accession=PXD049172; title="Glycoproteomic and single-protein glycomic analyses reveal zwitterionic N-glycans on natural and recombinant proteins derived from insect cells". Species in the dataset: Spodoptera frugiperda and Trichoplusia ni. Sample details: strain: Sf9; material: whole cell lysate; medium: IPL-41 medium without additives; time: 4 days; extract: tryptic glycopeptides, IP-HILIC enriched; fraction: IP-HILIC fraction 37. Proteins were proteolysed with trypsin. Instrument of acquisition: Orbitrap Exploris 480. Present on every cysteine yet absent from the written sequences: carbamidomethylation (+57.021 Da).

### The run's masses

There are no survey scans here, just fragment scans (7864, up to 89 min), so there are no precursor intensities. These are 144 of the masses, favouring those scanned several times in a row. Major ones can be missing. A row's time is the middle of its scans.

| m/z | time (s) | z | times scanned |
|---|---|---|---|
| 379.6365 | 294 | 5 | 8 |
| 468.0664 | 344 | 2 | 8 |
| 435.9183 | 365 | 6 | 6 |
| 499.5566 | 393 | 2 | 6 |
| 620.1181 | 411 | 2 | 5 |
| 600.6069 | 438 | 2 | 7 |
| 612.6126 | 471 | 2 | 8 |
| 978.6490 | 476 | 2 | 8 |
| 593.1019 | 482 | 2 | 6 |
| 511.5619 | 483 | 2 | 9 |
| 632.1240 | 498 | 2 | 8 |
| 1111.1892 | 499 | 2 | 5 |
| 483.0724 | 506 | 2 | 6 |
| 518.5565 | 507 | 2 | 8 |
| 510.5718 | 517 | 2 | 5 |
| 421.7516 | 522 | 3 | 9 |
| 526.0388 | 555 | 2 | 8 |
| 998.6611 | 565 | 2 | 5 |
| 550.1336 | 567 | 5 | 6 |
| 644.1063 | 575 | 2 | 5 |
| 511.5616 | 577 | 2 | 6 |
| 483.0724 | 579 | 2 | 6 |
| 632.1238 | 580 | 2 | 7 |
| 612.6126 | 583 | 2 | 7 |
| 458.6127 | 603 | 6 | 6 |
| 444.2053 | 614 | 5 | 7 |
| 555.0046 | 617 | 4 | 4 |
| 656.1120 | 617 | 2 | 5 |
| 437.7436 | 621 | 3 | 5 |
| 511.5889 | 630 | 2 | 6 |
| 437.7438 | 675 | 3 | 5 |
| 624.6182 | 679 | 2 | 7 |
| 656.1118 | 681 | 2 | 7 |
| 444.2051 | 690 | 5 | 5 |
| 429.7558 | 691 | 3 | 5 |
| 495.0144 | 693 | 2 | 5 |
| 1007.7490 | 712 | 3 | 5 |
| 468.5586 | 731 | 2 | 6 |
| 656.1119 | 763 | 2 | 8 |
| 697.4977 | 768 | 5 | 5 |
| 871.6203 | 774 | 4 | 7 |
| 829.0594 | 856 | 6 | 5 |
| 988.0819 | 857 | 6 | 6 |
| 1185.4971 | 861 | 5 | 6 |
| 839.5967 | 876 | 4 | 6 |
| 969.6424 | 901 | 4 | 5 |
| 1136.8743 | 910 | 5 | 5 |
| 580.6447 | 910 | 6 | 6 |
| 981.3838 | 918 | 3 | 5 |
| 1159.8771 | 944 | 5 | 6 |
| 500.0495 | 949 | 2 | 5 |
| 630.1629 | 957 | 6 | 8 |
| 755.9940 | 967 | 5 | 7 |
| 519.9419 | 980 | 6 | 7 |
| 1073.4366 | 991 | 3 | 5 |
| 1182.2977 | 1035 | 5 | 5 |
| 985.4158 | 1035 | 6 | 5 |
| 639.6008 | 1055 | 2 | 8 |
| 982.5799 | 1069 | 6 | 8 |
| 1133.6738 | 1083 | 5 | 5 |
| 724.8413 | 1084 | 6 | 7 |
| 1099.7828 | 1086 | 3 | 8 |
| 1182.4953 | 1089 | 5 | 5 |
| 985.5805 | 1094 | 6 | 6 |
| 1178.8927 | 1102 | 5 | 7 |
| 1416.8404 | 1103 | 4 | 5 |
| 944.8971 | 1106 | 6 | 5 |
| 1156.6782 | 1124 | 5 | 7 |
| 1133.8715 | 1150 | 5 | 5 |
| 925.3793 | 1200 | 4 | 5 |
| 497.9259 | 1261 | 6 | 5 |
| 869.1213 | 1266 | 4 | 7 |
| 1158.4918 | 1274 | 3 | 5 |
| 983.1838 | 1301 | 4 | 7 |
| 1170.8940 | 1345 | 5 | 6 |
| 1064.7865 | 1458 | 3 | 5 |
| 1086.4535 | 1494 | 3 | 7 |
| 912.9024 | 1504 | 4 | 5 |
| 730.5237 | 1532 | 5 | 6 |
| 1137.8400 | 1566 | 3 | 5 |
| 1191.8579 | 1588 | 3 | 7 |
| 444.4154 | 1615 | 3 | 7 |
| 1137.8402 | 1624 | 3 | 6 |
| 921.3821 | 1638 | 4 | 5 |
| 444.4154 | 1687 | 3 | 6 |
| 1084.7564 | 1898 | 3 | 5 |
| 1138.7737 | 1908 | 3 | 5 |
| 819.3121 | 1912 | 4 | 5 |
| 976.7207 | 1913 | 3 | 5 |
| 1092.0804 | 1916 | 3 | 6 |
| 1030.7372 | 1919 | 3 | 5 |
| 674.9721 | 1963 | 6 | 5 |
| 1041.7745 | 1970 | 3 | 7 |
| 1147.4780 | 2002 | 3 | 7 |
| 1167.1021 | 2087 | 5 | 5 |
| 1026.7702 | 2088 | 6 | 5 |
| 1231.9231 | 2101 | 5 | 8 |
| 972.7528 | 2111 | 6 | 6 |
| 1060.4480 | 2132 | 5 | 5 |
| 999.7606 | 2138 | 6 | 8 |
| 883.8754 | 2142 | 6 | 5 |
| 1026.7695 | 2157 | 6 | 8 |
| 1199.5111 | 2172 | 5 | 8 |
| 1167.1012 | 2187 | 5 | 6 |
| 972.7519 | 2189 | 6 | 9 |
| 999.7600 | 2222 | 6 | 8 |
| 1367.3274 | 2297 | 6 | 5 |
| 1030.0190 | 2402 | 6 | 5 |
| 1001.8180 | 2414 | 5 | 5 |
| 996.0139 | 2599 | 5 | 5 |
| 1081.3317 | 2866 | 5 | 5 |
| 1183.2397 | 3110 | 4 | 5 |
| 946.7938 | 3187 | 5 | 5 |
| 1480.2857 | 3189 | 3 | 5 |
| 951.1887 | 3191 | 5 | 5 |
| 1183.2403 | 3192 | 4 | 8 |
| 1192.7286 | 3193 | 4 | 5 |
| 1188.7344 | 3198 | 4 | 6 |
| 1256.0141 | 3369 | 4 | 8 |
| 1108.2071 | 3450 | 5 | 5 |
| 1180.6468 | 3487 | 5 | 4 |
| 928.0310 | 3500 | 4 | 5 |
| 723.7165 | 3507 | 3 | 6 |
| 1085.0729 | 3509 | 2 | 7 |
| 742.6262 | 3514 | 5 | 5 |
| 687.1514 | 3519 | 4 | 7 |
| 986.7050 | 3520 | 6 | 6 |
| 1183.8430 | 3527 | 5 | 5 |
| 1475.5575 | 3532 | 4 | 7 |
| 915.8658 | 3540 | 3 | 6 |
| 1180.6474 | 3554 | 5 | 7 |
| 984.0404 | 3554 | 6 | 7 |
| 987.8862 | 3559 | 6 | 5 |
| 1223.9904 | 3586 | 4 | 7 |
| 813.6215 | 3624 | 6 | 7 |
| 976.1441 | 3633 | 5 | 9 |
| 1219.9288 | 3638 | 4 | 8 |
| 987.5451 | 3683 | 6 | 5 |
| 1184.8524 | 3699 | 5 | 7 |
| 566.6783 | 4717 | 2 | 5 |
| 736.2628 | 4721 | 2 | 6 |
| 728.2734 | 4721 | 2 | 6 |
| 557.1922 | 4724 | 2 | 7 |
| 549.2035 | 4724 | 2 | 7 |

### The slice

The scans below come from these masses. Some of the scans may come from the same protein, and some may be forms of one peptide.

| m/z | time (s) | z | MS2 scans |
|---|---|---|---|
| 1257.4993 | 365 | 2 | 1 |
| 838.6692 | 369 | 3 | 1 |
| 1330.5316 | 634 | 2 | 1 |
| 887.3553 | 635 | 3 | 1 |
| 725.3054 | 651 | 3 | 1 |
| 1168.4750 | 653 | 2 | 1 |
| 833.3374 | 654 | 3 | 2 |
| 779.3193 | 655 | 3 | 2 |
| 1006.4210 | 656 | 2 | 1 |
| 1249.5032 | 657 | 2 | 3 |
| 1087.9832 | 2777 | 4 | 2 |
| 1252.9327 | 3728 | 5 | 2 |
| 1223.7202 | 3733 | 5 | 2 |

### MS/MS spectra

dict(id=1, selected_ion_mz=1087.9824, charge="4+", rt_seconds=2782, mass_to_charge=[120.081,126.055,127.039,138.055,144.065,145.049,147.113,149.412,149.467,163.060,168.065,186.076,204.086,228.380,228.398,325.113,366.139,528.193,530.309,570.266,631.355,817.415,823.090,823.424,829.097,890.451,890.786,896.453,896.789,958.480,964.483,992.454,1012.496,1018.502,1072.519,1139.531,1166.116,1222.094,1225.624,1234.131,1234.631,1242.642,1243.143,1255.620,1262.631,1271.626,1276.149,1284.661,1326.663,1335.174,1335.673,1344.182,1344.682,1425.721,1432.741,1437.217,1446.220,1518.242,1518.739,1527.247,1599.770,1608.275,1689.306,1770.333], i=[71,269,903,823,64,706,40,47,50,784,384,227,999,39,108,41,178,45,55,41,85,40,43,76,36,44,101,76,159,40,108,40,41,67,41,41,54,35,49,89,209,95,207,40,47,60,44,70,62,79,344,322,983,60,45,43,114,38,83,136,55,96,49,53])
Possible peptides:
1) QNDAVRPNNFVAVN[Glycan:HexNAc2Hex9]NTVTHFVK 90%
Source protein: Uncharacterized protein LOC118264298 (LOC118264298, A0A9R0E971)
Ions assigned: immonium F = 120.08, ox HexNAc fragment = 138.06, ox HexNAc fragment = 144.07, y1 = 147.11, ox HexNAc-2H2O = 168.07, ox HexNAc-H2O = 186.08, ox HexNAc = 204.09, ox HexHexNAc = 366.14, ox Hex2HexNAc = 528.19, y4 = 530.31, b10-17^2 = 570.27, y5 = 631.36, Y1^3 = 896.45, Y1^3 M+1 = 896.79, b9-17 = 992.45, b10-17 = 1139.53, Y0^2 = 1242.64, Y0^2 M+1 = 1243.14, b11 = 1255.62, b12 = 1326.66, Y1^2 = 1344.18, Y1^2 M+1 = 1344.68, b13 = 1425.72

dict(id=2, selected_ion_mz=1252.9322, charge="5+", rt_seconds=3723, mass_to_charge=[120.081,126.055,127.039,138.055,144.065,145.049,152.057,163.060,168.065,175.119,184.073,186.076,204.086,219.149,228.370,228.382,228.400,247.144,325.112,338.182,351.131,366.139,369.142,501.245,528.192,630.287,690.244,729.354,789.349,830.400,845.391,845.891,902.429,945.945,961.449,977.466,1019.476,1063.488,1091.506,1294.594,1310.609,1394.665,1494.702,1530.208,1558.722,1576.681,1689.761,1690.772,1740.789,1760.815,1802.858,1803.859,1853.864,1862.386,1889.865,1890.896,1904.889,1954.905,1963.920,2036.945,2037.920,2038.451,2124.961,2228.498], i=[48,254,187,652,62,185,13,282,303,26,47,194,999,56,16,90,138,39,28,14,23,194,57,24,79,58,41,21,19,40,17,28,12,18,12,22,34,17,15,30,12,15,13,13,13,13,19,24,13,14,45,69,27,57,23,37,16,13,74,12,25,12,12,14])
Possible peptides: unidentified

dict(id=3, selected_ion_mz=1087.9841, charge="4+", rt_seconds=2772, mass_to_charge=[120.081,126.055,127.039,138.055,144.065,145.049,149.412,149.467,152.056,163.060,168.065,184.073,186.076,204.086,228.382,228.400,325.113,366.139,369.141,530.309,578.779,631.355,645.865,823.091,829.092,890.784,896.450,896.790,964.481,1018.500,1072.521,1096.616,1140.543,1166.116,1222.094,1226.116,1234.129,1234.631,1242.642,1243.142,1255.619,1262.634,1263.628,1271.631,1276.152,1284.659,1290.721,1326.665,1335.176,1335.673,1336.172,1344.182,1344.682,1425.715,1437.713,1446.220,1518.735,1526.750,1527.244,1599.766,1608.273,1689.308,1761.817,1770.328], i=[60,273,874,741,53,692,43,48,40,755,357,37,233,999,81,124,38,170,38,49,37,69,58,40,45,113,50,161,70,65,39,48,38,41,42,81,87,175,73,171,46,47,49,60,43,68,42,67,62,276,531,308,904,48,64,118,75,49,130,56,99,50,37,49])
Possible peptides:
1) QNDAVRPNNFVAVN[Glycan:HexNAc2Hex9]NTVTHFVK 90%
Source protein: Uncharacterized protein LOC118264298 (LOC118264298, A0A9R0E971)
Ions assigned: immonium F = 120.08, ox HexNAc fragment = 138.06, ox HexNAc fragment = 144.07, ox HexNAc-2H2O = 168.07, ox HexNAc-H2O = 186.08, ox HexNAc = 204.09, ox HexHexNAc = 366.14, y4 = 530.31, b10^2 = 578.78, y5 = 631.36, Y1^3 = 896.45, Y0^2 = 1242.64, Y0^2 M+1 = 1243.14, b11 = 1255.62, b12 = 1326.67, Y1^2 = 1344.18, Y1^2 M+1 = 1344.68, b13 = 1425.72, Y3^2 = 1526.75, Y3^2 M+1 = 1527.24

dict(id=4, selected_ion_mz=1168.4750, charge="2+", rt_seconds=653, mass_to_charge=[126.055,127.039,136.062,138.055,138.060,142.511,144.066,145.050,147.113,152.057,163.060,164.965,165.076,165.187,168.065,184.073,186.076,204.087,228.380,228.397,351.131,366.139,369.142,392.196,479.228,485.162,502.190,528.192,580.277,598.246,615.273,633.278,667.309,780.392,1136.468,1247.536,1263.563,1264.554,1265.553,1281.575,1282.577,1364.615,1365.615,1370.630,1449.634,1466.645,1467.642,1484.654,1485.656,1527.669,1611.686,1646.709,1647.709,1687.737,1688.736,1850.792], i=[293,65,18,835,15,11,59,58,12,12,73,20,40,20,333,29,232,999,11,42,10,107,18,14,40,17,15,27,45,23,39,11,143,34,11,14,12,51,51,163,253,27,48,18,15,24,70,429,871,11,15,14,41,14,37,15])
Possible peptides:
1) DTNGN[Glycan:HexNAc2Hex4]ISTSNMK 90%
Source protein: Dolichyl-diphosphooligosaccharide--protein glycosyltransferase subunit 1 (LOC118271897, A0A9R0D869)
Ions assigned: ox HexNAc fragment = 138.06, ox HexNAc fragment = 144.07, y1 = 147.11, ox HexNAc-2H2O = 168.07, ox HexNAc-H2O = 186.08, ox HexNAc = 204.09, ox HexHexNAc = 366.14, y3 = 392.20, y4 = 479.23, b5-17 = 485.16, b5 = 502.19, ox Hex2HexNAc = 528.19, y5 = 580.28, b6-17 = 598.25, b6 = 615.27, y6 = 667.31, y7 = 780.39, Y0 = 1281.58, Y0 M+1 = 1282.58, Y1 = 1484.65, Y2 = 1687.74

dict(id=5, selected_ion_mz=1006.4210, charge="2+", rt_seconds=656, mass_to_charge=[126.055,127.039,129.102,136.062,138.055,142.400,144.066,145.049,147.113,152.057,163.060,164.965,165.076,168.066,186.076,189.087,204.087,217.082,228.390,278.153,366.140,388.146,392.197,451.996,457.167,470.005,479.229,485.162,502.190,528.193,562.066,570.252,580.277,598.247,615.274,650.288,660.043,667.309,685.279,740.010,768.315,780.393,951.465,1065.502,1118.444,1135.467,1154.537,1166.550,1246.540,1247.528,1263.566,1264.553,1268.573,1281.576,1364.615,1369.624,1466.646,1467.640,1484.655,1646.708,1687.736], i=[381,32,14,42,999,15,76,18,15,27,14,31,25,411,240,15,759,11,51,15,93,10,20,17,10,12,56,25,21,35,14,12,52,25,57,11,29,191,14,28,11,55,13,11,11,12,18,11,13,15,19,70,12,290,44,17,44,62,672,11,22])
Possible peptides:
1) DTNGN[Glycan:HexNAc2Hex2]ISTSNMK 90%
Source protein: Dolichyl-diphosphooligosaccharide--protein glycosyltransferase subunit 1 (LOC118271897, A0A9R0D869)
Ions assigned: y1-18 = 129.10, ox HexNAc fragment = 138.06, ox HexNAc fragment = 144.07, y1 = 147.11, ox HexNAc-2H2O = 168.07, ox HexNAc-H2O = 186.08, a2 = 189.09, ox HexNAc = 204.09, b2 = 217.08, y2 = 278.15, ox HexHexNAc = 366.14, b4 = 388.15, y3 = 392.20, y4 = 479.23, b5-17 = 485.16, b5 = 502.19, ox Hex2HexNAc = 528.19, y5 = 580.28, b6-17 = 598.25, b6 = 615.27, y6-17 = 650.29, y6 = 667.31, b7-17 = 685.28, y7 = 780.39, y9 = 951.47, y10 = 1065.50, b11-17 = 1118.44, b11 = 1135.47, y11 = 1166.55, Y0 = 1281.58, Y1 = 1484.66, Y2 = 1687.74

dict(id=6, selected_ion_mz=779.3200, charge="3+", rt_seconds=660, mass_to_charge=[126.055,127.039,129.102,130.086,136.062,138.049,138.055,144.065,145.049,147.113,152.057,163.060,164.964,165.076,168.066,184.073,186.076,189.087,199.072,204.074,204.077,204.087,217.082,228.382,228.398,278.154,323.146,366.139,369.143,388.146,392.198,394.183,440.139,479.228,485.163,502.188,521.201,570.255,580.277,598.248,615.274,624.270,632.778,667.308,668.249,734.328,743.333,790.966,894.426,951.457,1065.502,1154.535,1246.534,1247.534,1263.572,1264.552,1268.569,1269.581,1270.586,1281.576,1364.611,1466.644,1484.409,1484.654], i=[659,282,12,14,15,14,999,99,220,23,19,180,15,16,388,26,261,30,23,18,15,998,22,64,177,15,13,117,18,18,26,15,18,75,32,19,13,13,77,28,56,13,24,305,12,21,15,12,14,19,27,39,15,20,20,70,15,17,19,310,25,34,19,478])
Possible peptides:
1) DTNGN[Glycan:HexNAc2Hex4]ISTSNMK 90%
Source protein: Dolichyl-diphosphooligosaccharide--protein glycosyltransferase subunit 1 (LOC118271897, A0A9R0D869)
Ions assigned: y1-18 = 129.10, y1-17 = 130.09, ox HexNAc fragment = 138.06, ox HexNAc fragment = 144.07, y1 = 147.11, ox HexNAc-2H2O = 168.07, ox HexNAc-H2O = 186.08, a2 = 189.09, b2-18 = 199.07, ox HexNAc = 204.09, b2 = 217.08, y2 = 278.15, ox HexHexNAc = 366.14, b4 = 388.15, y3 = 392.20, y4 = 479.23, b5-17 = 485.16, b5 = 502.19, y5 = 580.28, b6-17 = 598.25, b6 = 615.27, y6 = 667.31, y9 = 951.46, y10 = 1065.50, Y0 = 1281.58, Y1 = 1484.65

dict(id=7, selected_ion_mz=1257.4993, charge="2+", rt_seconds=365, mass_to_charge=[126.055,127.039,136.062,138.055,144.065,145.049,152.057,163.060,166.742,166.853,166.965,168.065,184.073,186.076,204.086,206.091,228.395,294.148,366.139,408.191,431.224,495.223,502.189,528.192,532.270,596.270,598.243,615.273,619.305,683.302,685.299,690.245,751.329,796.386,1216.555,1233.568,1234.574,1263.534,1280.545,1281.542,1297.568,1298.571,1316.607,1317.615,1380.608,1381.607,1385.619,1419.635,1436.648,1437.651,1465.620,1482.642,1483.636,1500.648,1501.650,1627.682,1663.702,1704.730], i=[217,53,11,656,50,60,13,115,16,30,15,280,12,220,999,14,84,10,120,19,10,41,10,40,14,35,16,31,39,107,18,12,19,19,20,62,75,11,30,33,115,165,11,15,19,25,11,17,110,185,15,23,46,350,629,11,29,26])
Possible peptides:
1) DTNGN[Glycan:HexNAc2Hex5]ISTSNM[Oxidation]K 90%
Source protein: Dolichyl-diphosphooligosaccharide--protein glycosyltransferase subunit 1 (LOC118271897, A0A9R0D869)
Ions assigned: ox HexNAc fragment = 138.06, ox HexNAc fragment = 144.07, ox HexNAc-2H2O = 168.07, ox HexNAc-H2O = 186.08, ox HexNAc = 204.09, y2 = 294.15, ox HexHexNAc = 366.14, y3 = 408.19, y4-64 = 431.22, y4 = 495.22, b5 = 502.19, ox Hex2HexNAc = 528.19, y5-64 = 532.27, y5 = 596.27, b6-17 = 598.24, b6 = 615.27, y6-64 = 619.31, y6 = 683.30, y7 = 796.39, Y0 = 1297.57, Y0 M+1 = 1298.57, Y1 = 1500.65, Y1 M+1 = 1501.65

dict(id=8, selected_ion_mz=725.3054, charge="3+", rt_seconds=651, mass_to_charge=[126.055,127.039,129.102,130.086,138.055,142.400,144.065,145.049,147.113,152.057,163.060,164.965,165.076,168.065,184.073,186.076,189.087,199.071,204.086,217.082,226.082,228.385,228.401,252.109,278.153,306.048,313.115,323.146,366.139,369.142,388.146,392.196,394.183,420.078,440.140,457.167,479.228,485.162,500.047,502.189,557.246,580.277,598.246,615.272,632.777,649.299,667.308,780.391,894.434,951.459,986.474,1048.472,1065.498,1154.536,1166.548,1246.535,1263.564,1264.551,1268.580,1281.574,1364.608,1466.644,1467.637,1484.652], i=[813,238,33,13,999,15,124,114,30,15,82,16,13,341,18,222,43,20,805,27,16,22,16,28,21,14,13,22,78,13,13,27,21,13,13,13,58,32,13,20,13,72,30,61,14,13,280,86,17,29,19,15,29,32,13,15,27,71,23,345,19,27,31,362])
Possible peptides:
1) DTNGN[Glycan:HexNAc2Hex3]ISTSNMK 90%
Source protein: Dolichyl-diphosphooligosaccharide--protein glycosyltransferase subunit 1 (LOC118271897, A0A9R0D869)
Ions assigned: y1-18 = 129.10, y1-17 = 130.09, ox HexNAc fragment = 138.06, ox HexNAc fragment = 144.07, y1 = 147.11, ox HexNAc-2H2O = 168.07, ox HexNAc-H2O = 186.08, a2 = 189.09, b2-18 = 199.07, ox HexNAc = 204.09, b2 = 217.08, y2 = 278.15, b3-18 = 313.12, ox HexHexNAc = 366.14, b4 = 388.15, y3 = 392.20, y4 = 479.23, b5-17 = 485.16, b5 = 502.19, y5 = 580.28, b6-17 = 598.25, b6 = 615.27, y6-18 = 649.30, y6 = 667.31, y7 = 780.39, y8 = 894.43, y9 = 951.46, y10-17 = 1048.47, y10 = 1065.50, y11 = 1166.55, Y0 = 1281.57, Y1 = 1484.65

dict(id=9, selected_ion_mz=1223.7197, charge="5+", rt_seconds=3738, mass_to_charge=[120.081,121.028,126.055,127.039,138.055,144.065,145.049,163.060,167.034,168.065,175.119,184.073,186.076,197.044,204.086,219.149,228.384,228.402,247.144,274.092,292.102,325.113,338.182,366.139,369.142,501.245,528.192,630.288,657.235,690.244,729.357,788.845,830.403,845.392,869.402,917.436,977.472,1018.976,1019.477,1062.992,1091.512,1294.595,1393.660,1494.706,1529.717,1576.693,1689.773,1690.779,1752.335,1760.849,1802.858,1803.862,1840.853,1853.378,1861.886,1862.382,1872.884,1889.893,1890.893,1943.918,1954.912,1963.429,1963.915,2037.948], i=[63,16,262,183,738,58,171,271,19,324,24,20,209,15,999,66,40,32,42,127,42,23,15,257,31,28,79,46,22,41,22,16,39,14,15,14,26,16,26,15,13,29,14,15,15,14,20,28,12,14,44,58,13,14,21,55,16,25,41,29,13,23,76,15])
Possible peptides:
1) FVFTDSATPQHSEEIISPNQTVNFTVEYYR with an N-glycan of about 2595 Da, composition not settled 90%
Source protein: Uncharacterized protein LOC118264298 (LOC118264298, A0A9R0E971)
Ions assigned: immonium F = 120.08, ox HexNAc fragment = 138.06, ox HexNAc fragment = 144.07, ox HexNAc-2H2O = 168.07, y1 = 175.12, ox HexNAc-H2O = 186.08, ox HexNAc = 204.09, a2 = 219.15, b2 = 247.14, ox NeuAc-H2O = 274.09, ox NeuAc = 292.10, y2 = 338.18, ox HexHexNAc = 366.14, y3 = 501.25, ox Hex2HexNAc = 528.19, y4 = 630.29, ox HexHexNAcNeuAc = 657.24, y5 = 729.36, b14^2 = 788.85, y6 = 830.40, b15^2 = 845.39, b8 = 869.40, y7 = 977.47, y8 = 1091.51, b14 = 1576.69, b15 = 1689.77, b15 M+1 = 1690.78, b16 = 1802.86, b16 M+1 = 1803.86, Y1^2 = 1861.89, Y1^2 M+1 = 1862.38, b17 = 1889.89, b17 M+1 = 1890.89, Y2^2 = 1963.43, Y2^2 M+1 = 1963.92

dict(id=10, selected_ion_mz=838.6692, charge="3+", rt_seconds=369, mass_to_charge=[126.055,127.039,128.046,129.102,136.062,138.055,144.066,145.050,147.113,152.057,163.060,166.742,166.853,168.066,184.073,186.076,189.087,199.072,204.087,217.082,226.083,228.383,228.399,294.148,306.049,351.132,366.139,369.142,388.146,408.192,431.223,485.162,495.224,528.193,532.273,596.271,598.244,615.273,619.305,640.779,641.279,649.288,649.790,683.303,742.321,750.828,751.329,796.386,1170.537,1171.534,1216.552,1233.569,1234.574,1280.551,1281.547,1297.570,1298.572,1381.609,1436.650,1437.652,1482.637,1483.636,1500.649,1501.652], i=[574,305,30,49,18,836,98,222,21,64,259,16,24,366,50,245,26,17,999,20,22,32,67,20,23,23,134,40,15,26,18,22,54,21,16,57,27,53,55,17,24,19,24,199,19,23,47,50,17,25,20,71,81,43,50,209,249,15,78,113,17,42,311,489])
Possible peptides:
1) DTNGN[Glycan:HexNAc2Hex5]ISTSNM[Oxidation]K 90%
Source protein: Dolichyl-diphosphooligosaccharide--protein glycosyltransferase subunit 1 (LOC118271897, A0A9R0D869)
Ions assigned: y1-18 = 129.10, ox HexNAc fragment = 138.06, ox HexNAc fragment = 144.07, y1 = 147.11, ox HexNAc-2H2O = 168.07, ox HexNAc-H2O = 186.08, a2 = 189.09, b2-18 = 199.07, ox HexNAc = 204.09, b2 = 217.08, y2 = 294.15, ox HexHexNAc = 366.14, b4 = 388.15, y3 = 408.19, y4-64 = 431.22, b5-17 = 485.16, y4 = 495.22, ox Hex2HexNAc = 528.19, y5-64 = 532.27, y5 = 596.27, b6-17 = 598.24, b6 = 615.27, y6-64 = 619.31, Y0^2 = 649.29, Y0^2 M+1 = 649.79, y6 = 683.30, Y1^2 = 750.83, y7 = 796.39, Y0 = 1297.57, Y0 M+1 = 1298.57, Y1 = 1500.65, Y1 M+1 = 1501.65

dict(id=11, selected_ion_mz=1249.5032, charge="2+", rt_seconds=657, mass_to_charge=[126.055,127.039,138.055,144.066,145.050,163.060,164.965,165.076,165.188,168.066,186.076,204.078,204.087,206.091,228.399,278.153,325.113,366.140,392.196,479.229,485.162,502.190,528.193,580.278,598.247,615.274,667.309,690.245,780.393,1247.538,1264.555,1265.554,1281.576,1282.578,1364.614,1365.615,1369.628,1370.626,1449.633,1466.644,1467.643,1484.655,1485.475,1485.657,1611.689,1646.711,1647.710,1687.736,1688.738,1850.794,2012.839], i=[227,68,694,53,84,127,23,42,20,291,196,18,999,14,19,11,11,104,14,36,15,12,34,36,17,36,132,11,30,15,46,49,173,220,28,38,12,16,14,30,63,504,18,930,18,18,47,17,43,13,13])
Possible peptides:
1) DTNGN[Glycan:HexNAc2Hex5]ISTSNMK 90%
Source protein: Dolichyl-diphosphooligosaccharide--protein glycosyltransferase subunit 1 (LOC118271897, A0A9R0D869)
Ions assigned: ox HexNAc fragment = 138.06, ox HexNAc fragment = 144.07, ox HexNAc-2H2O = 168.07, ox HexNAc-H2O = 186.08, ox HexNAc = 204.09, y2 = 278.15, ox HexHexNAc = 366.14, y3 = 392.20, y4 = 479.23, b5-17 = 485.16, b5 = 502.19, ox Hex2HexNAc = 528.19, y5 = 580.28, b6-17 = 598.25, b6 = 615.27, y6 = 667.31, y7 = 780.39, Y0 = 1281.58, Y0 M+1 = 1282.58, Y1 = 1484.66, Y2 = 1687.74

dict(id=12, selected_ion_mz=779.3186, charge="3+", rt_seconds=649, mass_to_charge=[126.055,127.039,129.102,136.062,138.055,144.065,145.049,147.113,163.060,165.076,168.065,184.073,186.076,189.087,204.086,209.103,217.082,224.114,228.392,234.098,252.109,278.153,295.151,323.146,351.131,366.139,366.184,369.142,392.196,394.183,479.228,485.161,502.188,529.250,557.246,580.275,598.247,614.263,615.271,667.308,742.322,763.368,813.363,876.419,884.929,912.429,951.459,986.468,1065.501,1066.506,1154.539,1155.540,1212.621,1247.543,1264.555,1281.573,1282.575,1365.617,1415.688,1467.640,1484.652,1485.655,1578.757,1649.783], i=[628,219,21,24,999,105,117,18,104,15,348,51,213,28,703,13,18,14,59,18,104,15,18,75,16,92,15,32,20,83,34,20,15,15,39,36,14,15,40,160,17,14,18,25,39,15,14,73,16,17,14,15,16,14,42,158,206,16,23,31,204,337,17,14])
Possible peptides:
1) DTNGN[Glycan:HexNAc2Hex4]ISTSNMK 90%
Source protein: Dolichyl-diphosphooligosaccharide--protein glycosyltransferase subunit 1 (LOC118271897, A0A9R0D869)
Ions assigned: y1-18 = 129.10, ox HexNAc fragment = 138.06, ox HexNAc fragment = 144.07, y1 = 147.11, ox HexNAc-2H2O = 168.07, ox HexNAc-H2O = 186.08, a2 = 189.09, ox HexNAc = 204.09, b2 = 217.08, y2 = 278.15, ox HexHexNAc = 366.14, y3 = 392.20, y4 = 479.23, b5-17 = 485.16, b5 = 502.19, y5 = 580.28, b6-17 = 598.25, b6 = 615.27, y6 = 667.31, y7-17 = 763.37, y8-18 = 876.42, y9 = 951.46, y10 = 1065.50, y10 M+1 = 1066.51, Y0 = 1281.57, Y0 M+1 = 1282.58, Y1 = 1484.65, Y1 M+1 = 1485.66

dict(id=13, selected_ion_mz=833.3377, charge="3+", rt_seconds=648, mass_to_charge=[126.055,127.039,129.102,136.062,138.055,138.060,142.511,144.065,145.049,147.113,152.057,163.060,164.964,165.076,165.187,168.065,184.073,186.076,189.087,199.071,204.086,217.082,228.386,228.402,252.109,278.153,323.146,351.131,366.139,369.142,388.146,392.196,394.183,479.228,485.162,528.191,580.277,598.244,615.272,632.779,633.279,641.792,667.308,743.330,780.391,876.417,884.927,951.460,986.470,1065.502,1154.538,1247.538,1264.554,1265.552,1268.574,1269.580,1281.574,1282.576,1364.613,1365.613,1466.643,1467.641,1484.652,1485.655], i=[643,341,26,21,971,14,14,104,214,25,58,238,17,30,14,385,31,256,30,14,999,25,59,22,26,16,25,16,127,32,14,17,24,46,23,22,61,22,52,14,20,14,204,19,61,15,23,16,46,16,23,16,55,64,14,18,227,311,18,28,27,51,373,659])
Possible peptides:
1) DTNGN[Glycan:HexNAc2Hex5]ISTSNMK 90%
Source protein: Dolichyl-diphosphooligosaccharide--protein glycosyltransferase subunit 1 (LOC118271897, A0A9R0D869)
Ions assigned: y1-18 = 129.10, ox HexNAc fragment = 138.06, ox HexNAc fragment = 144.07, y1 = 147.11, ox HexNAc-2H2O = 168.07, ox HexNAc-H2O = 186.08, a2 = 189.09, b2-18 = 199.07, ox HexNAc = 204.09, b2 = 217.08, y2 = 278.15, ox HexHexNAc = 366.14, b4 = 388.15, y3 = 392.20, y4 = 479.23, b5-17 = 485.16, ox Hex2HexNAc = 528.19, y5 = 580.28, b6-17 = 598.24, b6 = 615.27, y6 = 667.31, y7 = 780.39, y8-18 = 876.42, y9 = 951.46, y10 = 1065.50, Y0 = 1281.57, Y0 M+1 = 1282.58, Y1 = 1484.65, Y1 M+1 = 1485.66

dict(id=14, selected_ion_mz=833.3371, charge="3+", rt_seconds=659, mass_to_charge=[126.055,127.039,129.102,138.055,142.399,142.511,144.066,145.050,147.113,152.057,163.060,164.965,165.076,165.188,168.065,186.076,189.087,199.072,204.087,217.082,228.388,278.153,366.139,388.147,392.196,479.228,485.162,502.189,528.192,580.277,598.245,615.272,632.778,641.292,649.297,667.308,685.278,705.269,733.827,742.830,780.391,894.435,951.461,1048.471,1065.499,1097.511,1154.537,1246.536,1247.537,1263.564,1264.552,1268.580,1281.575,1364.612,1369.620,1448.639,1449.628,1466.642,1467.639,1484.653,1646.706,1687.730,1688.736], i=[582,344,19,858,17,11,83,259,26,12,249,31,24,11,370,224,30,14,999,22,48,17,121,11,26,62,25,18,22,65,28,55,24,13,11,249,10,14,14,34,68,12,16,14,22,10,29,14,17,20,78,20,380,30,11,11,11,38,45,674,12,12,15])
Possible peptides:
1) DTNGN[Glycan:HexNAc2Hex5]ISTSNMK 90%
Source protein: Dolichyl-diphosphooligosaccharide--protein glycosyltransferase subunit 1 (LOC118271897, A0A9R0D869)
Ions assigned: y1-18 = 129.10, ox HexNAc fragment = 138.06, ox HexNAc fragment = 144.07, y1 = 147.11, ox HexNAc-2H2O = 168.07, ox HexNAc-H2O = 186.08, a2 = 189.09, b2-18 = 199.07, ox HexNAc = 204.09, b2 = 217.08, y2 = 278.15, ox HexHexNAc = 366.14, b4 = 388.15, y3 = 392.20, y4 = 479.23, b5-17 = 485.16, b5 = 502.19, ox Hex2HexNAc = 528.19, y5 = 580.28, b6-17 = 598.25, b6 = 615.27, Y0^2 = 641.29, y6-18 = 649.30, y6 = 667.31, b7-17 = 685.28, Y1^2 = 742.83, y7 = 780.39, y8 = 894.44, y9 = 951.46, y10-17 = 1048.47, y10 = 1065.50, Y0 = 1281.58, Y1 = 1484.65, Y2 = 1687.73, Y2 M+1 = 1688.74

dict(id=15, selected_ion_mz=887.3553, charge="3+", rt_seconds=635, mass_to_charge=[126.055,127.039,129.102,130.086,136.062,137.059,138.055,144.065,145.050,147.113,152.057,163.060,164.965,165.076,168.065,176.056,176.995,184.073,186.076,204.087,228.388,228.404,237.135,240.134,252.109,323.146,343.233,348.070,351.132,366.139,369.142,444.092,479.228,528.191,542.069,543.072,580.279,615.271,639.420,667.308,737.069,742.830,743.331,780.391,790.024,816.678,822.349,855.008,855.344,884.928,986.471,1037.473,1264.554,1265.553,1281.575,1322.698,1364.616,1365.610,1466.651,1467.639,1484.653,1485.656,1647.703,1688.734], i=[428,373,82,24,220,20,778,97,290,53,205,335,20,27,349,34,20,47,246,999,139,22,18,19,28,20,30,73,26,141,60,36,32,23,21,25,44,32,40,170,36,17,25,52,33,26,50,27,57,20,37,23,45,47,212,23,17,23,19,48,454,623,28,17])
Possible peptides:
1) DTNGN[Glycan:HexNAc2Hex6]ISTSNMK 90%
Source protein: Dolichyl-diphosphooligosaccharide--protein glycosyltransferase subunit 1 (LOC118271897, A0A9R0D869)
Ions assigned: y1-18 = 129.10, y1-17 = 130.09, ox HexNAc fragment = 138.06, ox HexNAc fragment = 144.07, y1 = 147.11, ox HexNAc-2H2O = 168.07, ox HexNAc-H2O = 186.08, ox HexNAc = 204.09, ox HexHexNAc = 366.14, y4 = 479.23, ox Hex2HexNAc = 528.19, y5 = 580.28, b6 = 615.27, y6 = 667.31, Y1^2 = 742.83, Y1^2 M+1 = 743.33, y7 = 780.39, Y0 = 1281.58, Y1 = 1484.65, Y1 M+1 = 1485.66

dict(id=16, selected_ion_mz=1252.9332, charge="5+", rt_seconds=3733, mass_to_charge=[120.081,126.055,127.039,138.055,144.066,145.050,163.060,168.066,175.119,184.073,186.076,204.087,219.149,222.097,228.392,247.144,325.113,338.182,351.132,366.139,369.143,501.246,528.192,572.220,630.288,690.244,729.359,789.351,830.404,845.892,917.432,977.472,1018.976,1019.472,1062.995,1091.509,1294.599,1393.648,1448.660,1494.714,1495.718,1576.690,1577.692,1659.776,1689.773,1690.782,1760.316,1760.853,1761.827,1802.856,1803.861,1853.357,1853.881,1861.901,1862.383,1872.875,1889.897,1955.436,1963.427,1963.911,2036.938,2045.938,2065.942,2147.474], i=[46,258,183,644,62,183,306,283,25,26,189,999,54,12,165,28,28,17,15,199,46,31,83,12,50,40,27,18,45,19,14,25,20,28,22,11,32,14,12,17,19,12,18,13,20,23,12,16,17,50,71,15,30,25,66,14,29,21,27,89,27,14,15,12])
Possible peptides: no reliable match

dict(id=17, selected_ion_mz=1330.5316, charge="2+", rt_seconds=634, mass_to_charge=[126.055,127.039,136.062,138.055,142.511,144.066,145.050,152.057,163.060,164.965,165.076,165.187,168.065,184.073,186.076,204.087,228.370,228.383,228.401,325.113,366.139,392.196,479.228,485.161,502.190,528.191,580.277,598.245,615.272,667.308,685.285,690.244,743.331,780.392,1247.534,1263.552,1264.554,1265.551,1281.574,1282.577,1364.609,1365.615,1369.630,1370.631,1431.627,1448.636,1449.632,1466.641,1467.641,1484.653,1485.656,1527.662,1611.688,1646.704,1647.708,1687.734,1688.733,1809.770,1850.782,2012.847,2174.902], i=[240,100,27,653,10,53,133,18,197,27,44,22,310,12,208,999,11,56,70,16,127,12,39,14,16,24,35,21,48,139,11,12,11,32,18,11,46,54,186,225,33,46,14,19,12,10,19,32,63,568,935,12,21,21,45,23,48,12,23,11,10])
Possible peptides:
1) DTNGN[Glycan:HexNAc2Hex6]ISTSNMK 90%
Source protein: Dolichyl-diphosphooligosaccharide--protein glycosyltransferase subunit 1 (LOC118271897, A0A9R0D869)
Ions assigned: ox HexNAc fragment = 138.06, ox HexNAc fragment = 144.07, ox HexNAc-2H2O = 168.07, ox HexNAc-H2O = 186.08, ox HexNAc = 204.09, ox HexHexNAc = 366.14, y3 = 392.20, y4 = 479.23, b5-17 = 485.16, b5 = 502.19, ox Hex2HexNAc = 528.19, y5 = 580.28, b6-17 = 598.25, b6 = 615.27, y6 = 667.31, b7-17 = 685.29, y7 = 780.39, Y0 = 1281.57, Y0 M+1 = 1282.58, Y1 = 1484.65, Y1 M+1 = 1485.66, Y2 = 1687.73

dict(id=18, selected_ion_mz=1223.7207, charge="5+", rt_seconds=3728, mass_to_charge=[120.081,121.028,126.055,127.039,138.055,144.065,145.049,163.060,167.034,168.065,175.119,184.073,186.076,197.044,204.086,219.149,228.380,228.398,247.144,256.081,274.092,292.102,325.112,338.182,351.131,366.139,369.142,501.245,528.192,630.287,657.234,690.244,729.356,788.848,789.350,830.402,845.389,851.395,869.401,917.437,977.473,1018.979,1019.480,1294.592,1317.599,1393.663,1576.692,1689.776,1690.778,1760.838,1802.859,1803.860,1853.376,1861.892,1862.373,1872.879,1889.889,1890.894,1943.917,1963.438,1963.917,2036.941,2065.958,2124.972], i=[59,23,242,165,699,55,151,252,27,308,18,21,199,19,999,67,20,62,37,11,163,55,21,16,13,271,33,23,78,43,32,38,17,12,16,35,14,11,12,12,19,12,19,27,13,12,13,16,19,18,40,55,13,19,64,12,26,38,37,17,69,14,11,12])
Possible peptides: none found

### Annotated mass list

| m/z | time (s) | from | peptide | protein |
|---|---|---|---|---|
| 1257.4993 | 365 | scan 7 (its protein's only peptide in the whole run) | DTNGN[Glycan:HexNAc2Hex5]ISTSNM[Oxidation]K | Dolichyl-diphosphooligosaccharide--protein glycosyltransferase subunit 1 (A0A9R0D869) (rests on one peptide) |
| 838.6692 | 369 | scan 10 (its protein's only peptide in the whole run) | DTNGN[Glycan:HexNAc2Hex5]ISTSNM[Oxidation]K | Dolichyl-diphosphooligosaccharide--protein glycosyltransferase subunit 1 (A0A9R0D869) (rests on one peptide) |
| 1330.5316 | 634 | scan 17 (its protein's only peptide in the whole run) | DTNGN[Glycan:HexNAc2Hex6]ISTSNMK | Dolichyl-diphosphooligosaccharide--protein glycosyltransferase subunit 1 (A0A9R0D869) (rests on one peptide) |
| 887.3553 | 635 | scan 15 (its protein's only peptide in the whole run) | DTNGN[Glycan:HexNAc2Hex6]ISTSNMK | Dolichyl-diphosphooligosaccharide--protein glycosyltransferase subunit 1 (A0A9R0D869) (rests on one peptide) |
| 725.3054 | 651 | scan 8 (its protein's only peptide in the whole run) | DTNGN[Glycan:HexNAc2Hex3]ISTSNMK | Dolichyl-diphosphooligosaccharide--protein glycosyltransferase subunit 1 (A0A9R0D869) (rests on one peptide) |
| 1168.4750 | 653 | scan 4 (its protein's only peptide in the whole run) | DTNGN[Glycan:HexNAc2Hex4]ISTSNMK | Dolichyl-diphosphooligosaccharide--protein glycosyltransferase subunit 1 (A0A9R0D869) (rests on one peptide) |
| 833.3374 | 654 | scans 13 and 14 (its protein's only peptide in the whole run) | DTNGN[Glycan:HexNAc2Hex5]ISTSNMK | Dolichyl-diphosphooligosaccharide--protein glycosyltransferase subunit 1 (A0A9R0D869) (rests on one peptide) |
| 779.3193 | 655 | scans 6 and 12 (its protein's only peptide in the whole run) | DTNGN[Glycan:HexNAc2Hex4]ISTSNMK | Dolichyl-diphosphooligosaccharide--protein glycosyltransferase subunit 1 (A0A9R0D869) (rests on one peptide) |
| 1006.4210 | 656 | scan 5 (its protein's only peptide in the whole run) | DTNGN[Glycan:HexNAc2Hex2]ISTSNMK | Dolichyl-diphosphooligosaccharide--protein glycosyltransferase subunit 1 (A0A9R0D869) (rests on one peptide) |
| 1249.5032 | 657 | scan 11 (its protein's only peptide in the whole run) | DTNGN[Glycan:HexNAc2Hex5]ISTSNMK | Dolichyl-diphosphooligosaccharide--protein glycosyltransferase subunit 1 (A0A9R0D869) (rests on one peptide) |
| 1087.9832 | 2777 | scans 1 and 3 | QNDAVRPNNFVAVN[Glycan:HexNAc2Hex9]NTVTHFVK | Uncharacterized protein LOC118264298 (A0A9R0E971) |
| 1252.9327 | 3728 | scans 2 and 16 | not assigned | - |
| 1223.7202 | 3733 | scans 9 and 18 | FVFTDSATPQHSEEIISPNQTVNFTVEYYR plus an N-glycan near 2595 Da; its composition is open | Uncharacterized protein LOC118264298 (A0A9R0E971) |

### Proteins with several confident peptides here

- Scans 1, 3 and 9: 2 peptides of Uncharacterized protein LOC118264298 (LOC118264298, A0A9R0E971). These scans cover residues 53-82 and 129-150 of its 508 residues.